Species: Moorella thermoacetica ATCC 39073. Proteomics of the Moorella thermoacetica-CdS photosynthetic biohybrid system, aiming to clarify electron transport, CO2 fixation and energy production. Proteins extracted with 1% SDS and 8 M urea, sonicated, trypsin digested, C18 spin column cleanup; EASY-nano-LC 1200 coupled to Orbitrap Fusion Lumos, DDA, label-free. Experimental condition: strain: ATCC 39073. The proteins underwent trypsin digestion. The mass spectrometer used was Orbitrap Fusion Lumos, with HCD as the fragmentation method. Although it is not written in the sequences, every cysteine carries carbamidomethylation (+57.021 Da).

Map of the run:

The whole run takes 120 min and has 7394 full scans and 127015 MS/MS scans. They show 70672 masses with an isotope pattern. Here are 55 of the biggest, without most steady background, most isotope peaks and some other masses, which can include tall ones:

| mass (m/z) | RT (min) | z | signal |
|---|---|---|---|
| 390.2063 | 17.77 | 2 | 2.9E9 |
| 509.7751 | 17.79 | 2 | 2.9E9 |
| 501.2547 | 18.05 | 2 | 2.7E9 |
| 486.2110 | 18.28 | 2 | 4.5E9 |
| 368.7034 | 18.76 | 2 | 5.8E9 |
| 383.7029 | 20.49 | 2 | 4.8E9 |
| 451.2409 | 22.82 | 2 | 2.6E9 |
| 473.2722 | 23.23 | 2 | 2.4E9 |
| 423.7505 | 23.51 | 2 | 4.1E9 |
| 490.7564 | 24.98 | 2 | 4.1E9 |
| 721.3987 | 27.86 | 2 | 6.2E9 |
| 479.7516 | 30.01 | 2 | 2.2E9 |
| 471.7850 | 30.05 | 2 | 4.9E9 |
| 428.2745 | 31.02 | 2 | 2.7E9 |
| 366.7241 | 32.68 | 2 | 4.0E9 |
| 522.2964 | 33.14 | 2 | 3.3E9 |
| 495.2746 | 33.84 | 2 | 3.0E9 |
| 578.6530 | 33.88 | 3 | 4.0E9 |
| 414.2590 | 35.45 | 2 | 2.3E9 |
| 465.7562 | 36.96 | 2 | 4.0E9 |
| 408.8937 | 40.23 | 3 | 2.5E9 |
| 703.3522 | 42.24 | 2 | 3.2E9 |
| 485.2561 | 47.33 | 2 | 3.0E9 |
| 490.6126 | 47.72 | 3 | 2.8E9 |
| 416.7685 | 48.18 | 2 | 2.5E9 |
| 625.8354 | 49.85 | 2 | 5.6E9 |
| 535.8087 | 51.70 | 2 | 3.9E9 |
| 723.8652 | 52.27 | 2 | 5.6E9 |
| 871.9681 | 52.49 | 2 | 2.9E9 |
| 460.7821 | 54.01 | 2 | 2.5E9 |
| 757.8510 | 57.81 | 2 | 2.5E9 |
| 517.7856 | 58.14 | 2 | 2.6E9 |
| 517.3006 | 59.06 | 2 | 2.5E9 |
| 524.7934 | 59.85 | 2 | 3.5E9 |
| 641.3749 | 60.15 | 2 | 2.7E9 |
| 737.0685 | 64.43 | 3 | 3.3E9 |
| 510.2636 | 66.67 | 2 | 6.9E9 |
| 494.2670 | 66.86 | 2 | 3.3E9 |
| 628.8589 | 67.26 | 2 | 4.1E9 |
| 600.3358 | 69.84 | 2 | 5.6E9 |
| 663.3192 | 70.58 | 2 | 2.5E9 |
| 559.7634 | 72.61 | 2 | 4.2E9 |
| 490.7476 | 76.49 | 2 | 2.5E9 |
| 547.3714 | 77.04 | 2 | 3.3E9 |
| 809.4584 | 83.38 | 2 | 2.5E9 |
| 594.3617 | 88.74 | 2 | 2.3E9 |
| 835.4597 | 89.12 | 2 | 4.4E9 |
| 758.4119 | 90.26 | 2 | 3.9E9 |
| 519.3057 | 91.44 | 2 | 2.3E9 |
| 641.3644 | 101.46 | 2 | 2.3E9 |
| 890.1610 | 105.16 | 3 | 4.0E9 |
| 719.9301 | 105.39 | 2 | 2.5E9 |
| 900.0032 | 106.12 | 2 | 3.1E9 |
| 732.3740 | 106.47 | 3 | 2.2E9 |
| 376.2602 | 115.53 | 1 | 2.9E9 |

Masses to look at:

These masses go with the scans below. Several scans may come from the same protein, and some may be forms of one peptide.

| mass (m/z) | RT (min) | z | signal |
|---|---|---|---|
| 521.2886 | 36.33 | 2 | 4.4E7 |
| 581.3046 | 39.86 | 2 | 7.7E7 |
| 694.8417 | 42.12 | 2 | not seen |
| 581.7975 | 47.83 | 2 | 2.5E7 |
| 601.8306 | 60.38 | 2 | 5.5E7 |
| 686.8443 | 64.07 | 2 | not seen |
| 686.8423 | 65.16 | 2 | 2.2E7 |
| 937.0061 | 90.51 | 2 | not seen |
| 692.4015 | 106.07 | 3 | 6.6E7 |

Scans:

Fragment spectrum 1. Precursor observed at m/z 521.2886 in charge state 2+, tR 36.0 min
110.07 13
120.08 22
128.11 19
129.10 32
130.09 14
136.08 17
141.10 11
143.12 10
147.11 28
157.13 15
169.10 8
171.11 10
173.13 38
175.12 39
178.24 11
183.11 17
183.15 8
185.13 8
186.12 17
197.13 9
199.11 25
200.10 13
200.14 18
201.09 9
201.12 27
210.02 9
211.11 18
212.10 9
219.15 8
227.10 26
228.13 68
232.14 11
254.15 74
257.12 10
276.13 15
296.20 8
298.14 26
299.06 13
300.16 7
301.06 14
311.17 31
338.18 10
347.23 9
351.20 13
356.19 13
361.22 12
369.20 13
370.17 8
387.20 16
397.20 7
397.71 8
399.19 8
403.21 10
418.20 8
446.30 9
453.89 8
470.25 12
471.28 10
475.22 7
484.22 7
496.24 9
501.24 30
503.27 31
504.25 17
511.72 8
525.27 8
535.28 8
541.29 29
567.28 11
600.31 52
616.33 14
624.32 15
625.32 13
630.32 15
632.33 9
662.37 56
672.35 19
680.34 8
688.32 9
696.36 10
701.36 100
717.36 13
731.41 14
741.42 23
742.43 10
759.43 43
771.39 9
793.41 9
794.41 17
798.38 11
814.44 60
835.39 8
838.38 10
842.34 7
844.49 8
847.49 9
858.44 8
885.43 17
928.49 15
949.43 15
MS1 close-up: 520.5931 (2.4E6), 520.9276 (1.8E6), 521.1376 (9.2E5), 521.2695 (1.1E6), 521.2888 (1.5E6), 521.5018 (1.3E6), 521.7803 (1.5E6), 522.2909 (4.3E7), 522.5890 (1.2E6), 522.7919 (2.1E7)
Explained peaks:
175.12 → y1
200.14 → a2
211.11 → b2-17
228.13 → b2
311.17 → int(VNP)
370.17 → y3-17
387.20 → y3
484.22 → y4-17
501.24 → y4
600.31 → y5
701.36 → y6
814.44 → y7
928.49 → y8
Ranked matches:
1. LNITVNPDR (medium)
2. LNLTVNPDR (very low)
The I/L forms fit the peaks equally well.
Likely interfering peptide: VTPEAINFM[Oxidation]ATHGR (3+), giving b2 201.12, y2 232.14, y3 369.20, y4 470.25, y5 541.29, y6 688.32, y7 835.39, y8 949.43

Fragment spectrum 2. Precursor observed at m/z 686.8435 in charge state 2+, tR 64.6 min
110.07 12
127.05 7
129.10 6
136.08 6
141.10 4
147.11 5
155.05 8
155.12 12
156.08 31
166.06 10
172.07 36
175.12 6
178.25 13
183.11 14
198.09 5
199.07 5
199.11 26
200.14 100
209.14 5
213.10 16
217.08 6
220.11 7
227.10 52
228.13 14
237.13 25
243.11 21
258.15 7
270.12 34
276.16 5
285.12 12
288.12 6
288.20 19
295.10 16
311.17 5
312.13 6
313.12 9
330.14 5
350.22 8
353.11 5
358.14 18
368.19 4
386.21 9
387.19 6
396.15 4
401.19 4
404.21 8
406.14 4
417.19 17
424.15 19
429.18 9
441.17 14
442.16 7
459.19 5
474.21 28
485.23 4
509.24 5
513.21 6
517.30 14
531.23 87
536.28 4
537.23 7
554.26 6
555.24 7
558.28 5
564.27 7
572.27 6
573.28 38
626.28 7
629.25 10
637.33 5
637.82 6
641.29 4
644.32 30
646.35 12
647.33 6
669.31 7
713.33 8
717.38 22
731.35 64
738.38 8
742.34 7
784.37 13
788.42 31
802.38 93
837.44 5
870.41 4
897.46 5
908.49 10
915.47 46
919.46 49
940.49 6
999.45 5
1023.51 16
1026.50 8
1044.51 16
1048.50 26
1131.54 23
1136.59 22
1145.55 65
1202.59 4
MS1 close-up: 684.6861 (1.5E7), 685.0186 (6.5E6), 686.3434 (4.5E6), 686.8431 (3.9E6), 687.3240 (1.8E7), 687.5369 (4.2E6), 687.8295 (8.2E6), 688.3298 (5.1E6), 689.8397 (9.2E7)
Explained peaks:
129.10 → y1-18
147.11 → y1
200.14 → a2
228.13 → b2
258.15 → y2-18
276.16 → y2
358.14 → int(PEM)
386.21 → y3-18
387.19 → y3-17
404.21 → y3
429.18 → int(PEMA)
517.30 → y4
564.27 → y10-18(2+)
573.28 → y10(2+)
646.35 → y5
717.38 → y6
788.42 → y7
919.46 → y8
1048.50 → y9
1145.55 → y10
Ranked matches:
1. NLPEMAAELQEK (high)

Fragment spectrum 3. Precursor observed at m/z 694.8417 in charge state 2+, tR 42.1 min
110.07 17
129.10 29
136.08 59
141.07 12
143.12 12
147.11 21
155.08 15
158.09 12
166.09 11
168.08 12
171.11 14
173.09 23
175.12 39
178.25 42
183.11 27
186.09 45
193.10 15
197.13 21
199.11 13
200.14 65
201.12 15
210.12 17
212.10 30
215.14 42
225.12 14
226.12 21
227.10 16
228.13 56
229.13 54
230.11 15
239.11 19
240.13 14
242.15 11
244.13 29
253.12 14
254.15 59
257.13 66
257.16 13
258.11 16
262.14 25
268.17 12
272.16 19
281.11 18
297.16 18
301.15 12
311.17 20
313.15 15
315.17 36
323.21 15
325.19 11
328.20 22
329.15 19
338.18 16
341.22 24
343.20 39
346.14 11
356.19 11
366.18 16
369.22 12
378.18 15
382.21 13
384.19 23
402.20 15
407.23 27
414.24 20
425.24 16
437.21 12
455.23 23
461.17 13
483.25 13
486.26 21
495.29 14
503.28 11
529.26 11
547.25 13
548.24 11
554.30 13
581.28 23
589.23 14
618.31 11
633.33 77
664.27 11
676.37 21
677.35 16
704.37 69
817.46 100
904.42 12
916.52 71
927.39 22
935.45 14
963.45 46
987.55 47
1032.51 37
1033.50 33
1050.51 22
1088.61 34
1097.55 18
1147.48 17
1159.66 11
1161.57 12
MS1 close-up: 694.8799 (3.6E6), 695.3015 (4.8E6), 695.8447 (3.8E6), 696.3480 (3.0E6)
Compared with scan 2, the neutral mass is about 16.00 Da heavier. Recurring here: scan 2's b2 and y1. Moved by the same mass, divided by the ion's charge: scan 2's y8 to 935.45, y10(2+) to 581.28.
Explained peaks:
129.10 → y1-18
147.11 → y1
200.14 → a2
210.12 → b2-18
228.13 → b2
325.19 → b3
581.28 → y10(2+)
935.45 → y8
1097.55 → y10-64
Ranked matches:
1. NLPEM[Oxidation]AAELQEK (fairly high)
Likely interfering peptide: ASAATAVLAGTAGATR (2+), giving y1 175.12, b3 230.11, b4 301.15, b5 402.20, y7 633.33, y8 704.37, y9 817.46, y10 916.52, y11 987.55, y12 1088.61

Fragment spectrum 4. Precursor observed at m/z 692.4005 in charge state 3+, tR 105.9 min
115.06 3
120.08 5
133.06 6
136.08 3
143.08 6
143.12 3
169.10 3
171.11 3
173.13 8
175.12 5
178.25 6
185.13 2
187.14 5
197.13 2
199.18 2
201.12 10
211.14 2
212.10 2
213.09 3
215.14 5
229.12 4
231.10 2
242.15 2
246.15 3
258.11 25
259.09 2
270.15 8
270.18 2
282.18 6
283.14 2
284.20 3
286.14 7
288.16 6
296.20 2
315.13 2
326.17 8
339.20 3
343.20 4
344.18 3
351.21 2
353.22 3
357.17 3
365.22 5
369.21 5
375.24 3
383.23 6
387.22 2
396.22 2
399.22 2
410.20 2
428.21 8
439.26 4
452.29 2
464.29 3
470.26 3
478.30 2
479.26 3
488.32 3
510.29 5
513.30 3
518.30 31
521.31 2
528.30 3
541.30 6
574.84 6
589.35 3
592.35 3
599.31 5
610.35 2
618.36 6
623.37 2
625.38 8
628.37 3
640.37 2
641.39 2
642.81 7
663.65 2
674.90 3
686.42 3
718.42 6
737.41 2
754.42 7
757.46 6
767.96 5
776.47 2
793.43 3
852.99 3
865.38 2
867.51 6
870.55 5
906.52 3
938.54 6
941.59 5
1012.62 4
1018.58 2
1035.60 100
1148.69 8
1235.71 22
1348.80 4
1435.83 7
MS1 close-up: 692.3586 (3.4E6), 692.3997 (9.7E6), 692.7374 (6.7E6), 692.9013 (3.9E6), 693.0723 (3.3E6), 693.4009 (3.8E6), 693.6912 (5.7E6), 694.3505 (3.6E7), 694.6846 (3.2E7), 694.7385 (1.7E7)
Explained peaks:
143.08 → b2
143.12 → int(LG-28)
169.10 → int(PA)
171.11 → int(LG)
173.13 → int(SI-28)
175.12 → y1
185.13 → int(AL)
201.12 → int(SI)
211.14 → int(LP)
229.12 → int(DL)
258.11 → b3
270.15 → int(SIS-18)
270.18 → int(GLV)
282.18 → int(LPA)
284.20 → int(LGL)
286.14 → int(DLG)
288.16 → int(SIS)
369.21 → int(SLPA)
375.24 → y3
387.22 → int(VSIS)
410.20 → b5-18
428.21 → b5
479.26 → int(EHLV)
488.32 → y4
513.30 → a6
518.30 → y9(2+)
541.30 → b6
574.84 → y10(2+)
618.36 → y11(2+)
625.38 → y5
640.37 → b7
674.90 → y12(2+)
718.42 → y13(2+)
754.42 → y6
767.96 → y14(2+)
867.51 → y7
938.54 → y8
1018.58 → y9-17
1035.60 → y9
1148.69 → y10
1235.71 → y11
1348.80 → y12
1435.83 → y13
Ranked matches:
1. AADLGLVSISLPALEHLVTR (high)

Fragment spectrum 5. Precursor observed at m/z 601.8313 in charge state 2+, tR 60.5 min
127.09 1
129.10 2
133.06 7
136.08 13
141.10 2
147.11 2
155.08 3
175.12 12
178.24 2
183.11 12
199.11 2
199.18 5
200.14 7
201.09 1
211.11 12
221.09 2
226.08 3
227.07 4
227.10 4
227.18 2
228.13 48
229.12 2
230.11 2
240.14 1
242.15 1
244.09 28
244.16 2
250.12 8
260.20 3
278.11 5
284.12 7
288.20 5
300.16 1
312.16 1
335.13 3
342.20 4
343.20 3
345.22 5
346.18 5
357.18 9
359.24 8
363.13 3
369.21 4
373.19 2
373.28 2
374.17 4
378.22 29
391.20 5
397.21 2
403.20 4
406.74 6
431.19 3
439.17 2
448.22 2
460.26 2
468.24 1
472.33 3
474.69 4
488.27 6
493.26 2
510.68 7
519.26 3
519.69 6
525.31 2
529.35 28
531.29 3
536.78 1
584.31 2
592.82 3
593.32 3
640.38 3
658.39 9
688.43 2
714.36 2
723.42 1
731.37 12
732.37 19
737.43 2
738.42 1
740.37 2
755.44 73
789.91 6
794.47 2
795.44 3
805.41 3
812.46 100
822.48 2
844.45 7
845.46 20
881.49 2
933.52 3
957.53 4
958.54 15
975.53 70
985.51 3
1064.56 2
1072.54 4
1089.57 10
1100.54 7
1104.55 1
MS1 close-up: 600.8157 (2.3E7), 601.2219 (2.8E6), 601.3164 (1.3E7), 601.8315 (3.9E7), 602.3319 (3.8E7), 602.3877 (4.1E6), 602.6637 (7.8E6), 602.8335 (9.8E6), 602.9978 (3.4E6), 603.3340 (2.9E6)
Explained peaks:
127.09 → int(GP-28)
136.08 → immonium Y
155.08 → int(GP)
175.12 → y1
199.11 → int(PE-28)
200.14 → a2
211.11 → b2-17
221.09 → int(YG)
227.10 → int(PE)
228.13 → b2
242.15 → int(GLA)
250.12 → int(NY-28)
278.11 → int(NY)
284.12 → int(GPE)
288.20 → y2
300.16 → int(EGL)
335.13 → int(NYG)
359.24 → y3
373.19 → b3-18
374.17 → b3-17
378.22 → y7(2+)
391.20 → b3
397.21 → int(PEGL)
406.74 → y8(2+)
431.19 → b4-17
448.22 → b4
472.33 → y4
488.27 → y9(2+)
529.35 → y5
536.78 → y10-17(2+)
592.82 → parent-18(2+)
593.32 → parent-17(2+)
640.38 → y6-18
658.39 → y6
737.43 → y7-18
738.42 → y7-17
755.44 → y7
795.44 → y8-17
812.46 → y8
975.53 → y9
1072.54 → y10-17
1089.57 → y10
Ranked matches:
1. LNYGPEGLAIR (high)
Likely interfering peptide: DQLLEAADAVR (2+), giving b2 244.09, y3 345.22, b3 357.18, y5 531.29, y7 731.37, y8 844.45, y9 957.53

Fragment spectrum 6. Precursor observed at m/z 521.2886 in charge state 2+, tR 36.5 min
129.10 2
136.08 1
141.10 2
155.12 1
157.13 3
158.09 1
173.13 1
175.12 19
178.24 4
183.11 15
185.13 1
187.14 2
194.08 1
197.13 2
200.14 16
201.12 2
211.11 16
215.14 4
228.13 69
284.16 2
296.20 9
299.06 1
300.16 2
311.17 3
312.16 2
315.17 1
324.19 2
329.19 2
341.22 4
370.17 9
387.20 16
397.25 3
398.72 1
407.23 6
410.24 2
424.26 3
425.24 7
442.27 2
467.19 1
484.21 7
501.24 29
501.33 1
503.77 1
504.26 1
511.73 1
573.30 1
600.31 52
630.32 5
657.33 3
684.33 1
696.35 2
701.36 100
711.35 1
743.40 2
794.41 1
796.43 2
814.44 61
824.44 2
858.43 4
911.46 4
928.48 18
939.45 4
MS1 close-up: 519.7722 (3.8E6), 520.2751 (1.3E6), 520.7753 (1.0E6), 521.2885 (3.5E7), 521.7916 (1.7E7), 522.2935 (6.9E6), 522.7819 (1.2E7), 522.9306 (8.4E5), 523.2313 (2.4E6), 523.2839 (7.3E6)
Explained peaks:
158.09 → y1-17
173.13 → int(TV-28)
175.12 → y1
183.11 → int(TV-18)
187.14 → int(IT-28)
197.13 → int(IT-18)
200.14 → a2
201.12 → int(TV)
211.11 → b2-17
215.14 → int(IT)
228.13 → b2
311.17 → int(VNP)
315.17 → int(TVN)
324.19 → b3-17
341.22 → b3
370.17 → y3-17
387.20 → y3
398.72 → y7-18(2+)
424.26 → b4-18
425.24 → b4-17
442.27 → b4
484.21 → y4-17
501.24 → y4
600.31 → y5
684.33 → y6-17
701.36 → y6
796.43 → y7-18
814.44 → y7
911.46 → y8-17
928.48 → y8
Ranked matches:
1. LNITVNPDR (medium)
2. LNLTVNPDR (very low)
The I/L forms fit the peaks equally well.

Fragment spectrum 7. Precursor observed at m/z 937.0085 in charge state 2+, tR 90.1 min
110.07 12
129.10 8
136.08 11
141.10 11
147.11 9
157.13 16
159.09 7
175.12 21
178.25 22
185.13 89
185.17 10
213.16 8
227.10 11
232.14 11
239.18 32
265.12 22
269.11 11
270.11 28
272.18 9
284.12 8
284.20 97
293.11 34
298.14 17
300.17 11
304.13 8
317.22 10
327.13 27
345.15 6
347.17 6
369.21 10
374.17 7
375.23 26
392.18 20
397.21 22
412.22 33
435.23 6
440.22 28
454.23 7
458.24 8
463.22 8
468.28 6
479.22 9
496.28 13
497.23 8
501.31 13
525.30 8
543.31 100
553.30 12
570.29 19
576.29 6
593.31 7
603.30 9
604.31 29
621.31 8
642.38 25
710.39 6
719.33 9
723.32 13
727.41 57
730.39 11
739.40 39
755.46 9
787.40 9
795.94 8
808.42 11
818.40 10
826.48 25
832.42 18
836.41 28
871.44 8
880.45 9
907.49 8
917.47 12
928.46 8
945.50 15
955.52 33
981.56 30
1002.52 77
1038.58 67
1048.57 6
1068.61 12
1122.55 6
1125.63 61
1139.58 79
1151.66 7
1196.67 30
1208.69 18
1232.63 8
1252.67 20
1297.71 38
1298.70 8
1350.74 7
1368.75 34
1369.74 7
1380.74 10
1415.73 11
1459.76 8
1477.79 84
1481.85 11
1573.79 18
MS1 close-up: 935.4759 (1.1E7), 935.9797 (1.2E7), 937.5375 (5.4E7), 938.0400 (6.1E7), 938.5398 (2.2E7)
Explained peaks:
136.08 → immonium Y
175.12 → y1
265.12 → a2
293.11 → b2
374.17 → b3-18
392.18 → b3
454.23 → int(PEVQ)
501.31 → y4
553.30 → int(PEVQV)
710.39 → y6-17
727.41 → y6
787.40 → b8-18
826.48 → y7
955.52 → y8
1068.61 → y9
1125.63 → y10
1196.67 → y11
1297.71 → y12
1350.74 → y13-18
1368.75 → y13
Ranked matches:
1. EYVIATAGLEVPEVQVR (high)
Likely interfering peptide: IAVLPGDGIGPEIVPEAVK (2+), giving y1 147.11, b2 185.13, b3 284.20, y3 317.22, y5 543.31, y6 642.38, y7 755.46, y9 981.56, y10 1038.58, y11 1151.66, y12 1208.69, y14 1380.74, y15 1477.79

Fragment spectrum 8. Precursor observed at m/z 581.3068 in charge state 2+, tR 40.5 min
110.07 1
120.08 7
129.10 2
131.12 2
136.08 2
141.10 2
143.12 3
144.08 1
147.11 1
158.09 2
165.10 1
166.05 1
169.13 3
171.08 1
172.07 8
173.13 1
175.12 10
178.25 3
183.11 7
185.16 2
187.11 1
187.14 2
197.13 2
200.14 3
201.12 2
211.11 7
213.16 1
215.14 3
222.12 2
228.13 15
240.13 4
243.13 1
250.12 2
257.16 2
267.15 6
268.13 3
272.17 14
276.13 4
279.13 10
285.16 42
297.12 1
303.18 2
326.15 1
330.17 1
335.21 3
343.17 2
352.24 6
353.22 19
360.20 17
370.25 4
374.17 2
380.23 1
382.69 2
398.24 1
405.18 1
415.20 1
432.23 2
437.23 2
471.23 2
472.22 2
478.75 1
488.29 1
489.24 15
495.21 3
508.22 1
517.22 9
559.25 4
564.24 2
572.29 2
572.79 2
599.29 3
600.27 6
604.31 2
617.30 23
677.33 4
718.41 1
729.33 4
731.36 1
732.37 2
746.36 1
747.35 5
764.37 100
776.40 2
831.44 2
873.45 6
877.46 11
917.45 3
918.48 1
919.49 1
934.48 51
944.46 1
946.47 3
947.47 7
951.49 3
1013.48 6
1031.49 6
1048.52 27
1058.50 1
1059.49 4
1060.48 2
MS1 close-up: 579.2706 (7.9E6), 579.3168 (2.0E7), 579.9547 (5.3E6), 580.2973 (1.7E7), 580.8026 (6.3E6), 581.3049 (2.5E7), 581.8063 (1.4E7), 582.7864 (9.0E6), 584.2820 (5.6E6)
Explained peaks:
120.08 → immonium F
144.08 → int(NG-28)
158.09 → y1-17
172.07 → int(NG)
175.12 → y1
200.14 → a2
211.11 → b2-17
228.13 → b2
257.16 → a3
267.15 → b3-18
268.13 → b3-17
276.13 → int(FQ)
285.16 → b3
303.18 → y2
343.17 → y3-17
360.20 → y3
370.25 → a4
374.17 → y6-17(2+)
380.23 → b4-18
382.69 → y6(2+)
398.24 → b4
405.18 → int(FQE)
432.23 → int(NGIF)
471.23 → y4-18
472.22 → y4-17
489.24 → y4
572.79 → parent-17(2+)
599.29 → y5-18
600.27 → y5-17
617.30 → y5
746.36 → y6-18
747.35 → y6-17
764.37 → y6
877.46 → y7
917.45 → y8-17
934.48 → y8
1031.49 → y9-17
1048.52 → y9
Ranked matches:
1. INGIFQEGQR (high)

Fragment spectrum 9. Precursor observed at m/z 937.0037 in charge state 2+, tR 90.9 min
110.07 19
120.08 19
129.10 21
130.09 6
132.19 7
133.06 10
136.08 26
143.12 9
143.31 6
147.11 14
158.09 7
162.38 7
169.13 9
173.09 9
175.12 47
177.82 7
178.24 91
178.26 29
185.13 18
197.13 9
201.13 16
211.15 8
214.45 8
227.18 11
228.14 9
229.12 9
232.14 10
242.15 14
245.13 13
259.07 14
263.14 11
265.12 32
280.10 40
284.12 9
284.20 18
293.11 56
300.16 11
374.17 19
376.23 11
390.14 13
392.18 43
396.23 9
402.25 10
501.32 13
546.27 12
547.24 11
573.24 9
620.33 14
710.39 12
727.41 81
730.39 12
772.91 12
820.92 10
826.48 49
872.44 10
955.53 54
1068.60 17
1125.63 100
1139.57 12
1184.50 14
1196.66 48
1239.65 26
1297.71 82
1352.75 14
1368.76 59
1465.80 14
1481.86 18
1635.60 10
The same precursor as scan 7. Shared peaks include that scan's y6, y7, y8, y9, y10, y11, y12 and y13.
Explained peaks:
136.08 → immonium Y
158.09 → y1-17
169.13 → int(VP-28)
173.09 → int(AT)
175.12 → y1
185.13 → int(IA)
197.13 → int(VP)
201.13 → int(EV-28)
228.14 → int(VQ)
229.12 → int(EV)
242.15 → int(AGL)
263.14 → int(YV)
265.12 → a2
284.20 → int(VIA)
293.11 → b2
300.16 → int(GLE)
374.17 → b3-18
392.18 → b3
402.25 → y3
501.32 → y4
710.39 → y6-17
727.41 → y6
730.39 → b7-18
826.48 → y7
955.53 → y8
1068.60 → y9
1125.63 → y10
1196.66 → y11
1297.71 → y12
1368.76 → y13
1481.86 → y14
Ranked matches:
1. EYVIATAGLEVPEVQVR (high)

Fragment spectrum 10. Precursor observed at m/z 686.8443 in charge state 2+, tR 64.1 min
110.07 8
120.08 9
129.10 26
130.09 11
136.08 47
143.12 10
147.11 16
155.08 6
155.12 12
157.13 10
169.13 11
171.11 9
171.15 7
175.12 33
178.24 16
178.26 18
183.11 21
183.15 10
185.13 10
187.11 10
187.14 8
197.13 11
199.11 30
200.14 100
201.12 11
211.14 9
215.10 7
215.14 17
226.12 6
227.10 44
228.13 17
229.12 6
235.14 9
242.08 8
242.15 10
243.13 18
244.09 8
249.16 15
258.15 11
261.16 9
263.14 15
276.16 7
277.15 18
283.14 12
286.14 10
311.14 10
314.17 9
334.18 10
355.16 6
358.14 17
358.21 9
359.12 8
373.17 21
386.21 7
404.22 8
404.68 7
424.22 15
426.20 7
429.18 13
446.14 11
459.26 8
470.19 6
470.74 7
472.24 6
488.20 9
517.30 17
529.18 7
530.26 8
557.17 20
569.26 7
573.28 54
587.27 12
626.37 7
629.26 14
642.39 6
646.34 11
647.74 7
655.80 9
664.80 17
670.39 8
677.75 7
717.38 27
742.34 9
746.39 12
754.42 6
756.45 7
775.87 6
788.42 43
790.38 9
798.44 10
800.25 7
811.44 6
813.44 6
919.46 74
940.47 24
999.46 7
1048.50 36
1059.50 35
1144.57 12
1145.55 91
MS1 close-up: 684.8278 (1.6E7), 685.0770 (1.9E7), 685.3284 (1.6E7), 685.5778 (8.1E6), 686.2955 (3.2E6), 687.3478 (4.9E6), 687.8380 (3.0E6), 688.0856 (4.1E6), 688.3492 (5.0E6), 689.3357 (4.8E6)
The same precursor as scan 2 and at about the same time. Shared peaks include that scan's y4, y5, y6, y7, y8, y9, y10 and y10(2+).
Explained peaks:
129.10 → y1-18
130.09 → y1-17
147.11 → y1
200.14 → a2
228.13 → b2
258.15 → y2-18
276.16 → y2
314.17 → int(AEL)
358.14 → int(PEM)
386.21 → y3-18
404.22 → y3
429.18 → int(PEMA)
517.30 → y4
573.28 → y10(2+)
629.26 → int(PEMAAE)
646.34 → y5
717.38 → y6
788.42 → y7
919.46 → y8
1048.50 → y9
1145.55 → y10
Ranked matches:
1. NLPEMAAELQEK (high)

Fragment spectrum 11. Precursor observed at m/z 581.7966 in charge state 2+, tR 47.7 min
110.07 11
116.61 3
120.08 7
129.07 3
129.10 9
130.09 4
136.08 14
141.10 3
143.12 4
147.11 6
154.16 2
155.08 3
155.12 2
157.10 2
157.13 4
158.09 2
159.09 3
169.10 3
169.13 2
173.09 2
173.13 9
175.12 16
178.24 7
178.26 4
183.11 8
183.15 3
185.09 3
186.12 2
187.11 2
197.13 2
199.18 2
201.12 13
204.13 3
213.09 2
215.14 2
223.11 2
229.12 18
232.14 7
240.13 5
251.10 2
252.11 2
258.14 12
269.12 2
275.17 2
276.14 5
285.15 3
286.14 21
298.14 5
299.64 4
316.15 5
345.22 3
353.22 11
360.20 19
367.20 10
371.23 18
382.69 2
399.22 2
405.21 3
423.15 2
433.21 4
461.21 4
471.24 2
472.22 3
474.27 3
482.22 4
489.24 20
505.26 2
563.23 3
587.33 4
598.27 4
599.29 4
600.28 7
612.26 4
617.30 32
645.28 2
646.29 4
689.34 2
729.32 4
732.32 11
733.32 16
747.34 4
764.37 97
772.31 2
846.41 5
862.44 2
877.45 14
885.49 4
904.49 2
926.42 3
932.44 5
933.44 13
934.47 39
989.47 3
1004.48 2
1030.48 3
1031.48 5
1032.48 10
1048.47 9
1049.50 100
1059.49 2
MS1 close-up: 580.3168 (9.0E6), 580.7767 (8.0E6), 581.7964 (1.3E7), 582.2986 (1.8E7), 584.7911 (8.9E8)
Compared with scan 8, this peptide measures about 0.98 Da heavier. Shared peaks include scan 8's y1, y3, y4, y5, y6, y6(2+), y7 and y8. Moved by the same mass: scan 8's b2 to 229.12, b3 to 286.14, b4 to 399.22, y9 to 1049.50.
Explained peaks:
120.08 → immonium F
158.09 → y1-17
175.12 → y1
201.12 → a2
229.12 → b2
258.14 → a3
269.12 → b3-17
276.14 → int(FQ)
286.14 → b3
360.20 → y3
371.23 → a4
382.69 → y6(2+)
399.22 → b4
433.21 → int(N[Deamidated]GIF)
472.22 → y4-17
489.24 → y4
599.29 → y5-18
600.28 → y5-17
617.30 → y5
747.34 → y6-17
764.37 → y6
877.45 → y7
934.47 → y8
1031.48 → y9-18
1032.48 → y9-17
1049.50 → y9
Ranked matches:
1. IN[Deamidated]GIFQEGQR (high)

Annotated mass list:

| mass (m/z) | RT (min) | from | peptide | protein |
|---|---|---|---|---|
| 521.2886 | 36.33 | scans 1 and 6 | LNITVNPDR (I or L uncertain) | Alkaline shock response membrane anchor protein AmaP (Q2RIA8) |
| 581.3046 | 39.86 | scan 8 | INGIFQEGQR | Alkaline shock response membrane anchor protein AmaP (Q2RIA8) |
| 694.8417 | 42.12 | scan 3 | NLPEM[Oxidation]AAELQEK | Alkaline shock response membrane anchor protein AmaP (Q2RIA8) |
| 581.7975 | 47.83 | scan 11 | IN[Deamidated]GIFQEGQR | Alkaline shock response membrane anchor protein AmaP (Q2RIA8) |
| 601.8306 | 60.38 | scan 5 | LNYGPEGLAIR | Alkaline shock response membrane anchor protein AmaP (Q2RIA8) |
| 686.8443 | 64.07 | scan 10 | NLPEMAAELQEK | Alkaline shock response membrane anchor protein AmaP (Q2RIA8) |
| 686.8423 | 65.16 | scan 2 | NLPEMAAELQEK | Alkaline shock response membrane anchor protein AmaP (Q2RIA8) |
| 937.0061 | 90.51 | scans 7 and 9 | EYVIATAGLEVPEVQVR | Alkaline shock response membrane anchor protein AmaP (Q2RIA8) |
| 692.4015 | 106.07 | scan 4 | AADLGLVSISLPALEHLVTR | Alkaline shock response membrane anchor protein AmaP (Q2RIA8) |

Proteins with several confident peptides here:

- Scans 1, 2, 3, 4, 5, 6, 7, 8, 9, 10 and 11: 6 peptides of Alkaline shock response membrane anchor protein AmaP (Moth_1522, Q2RIA8). These scans cover residues 83-102, 117-148 and 151-177 of its 180 residues.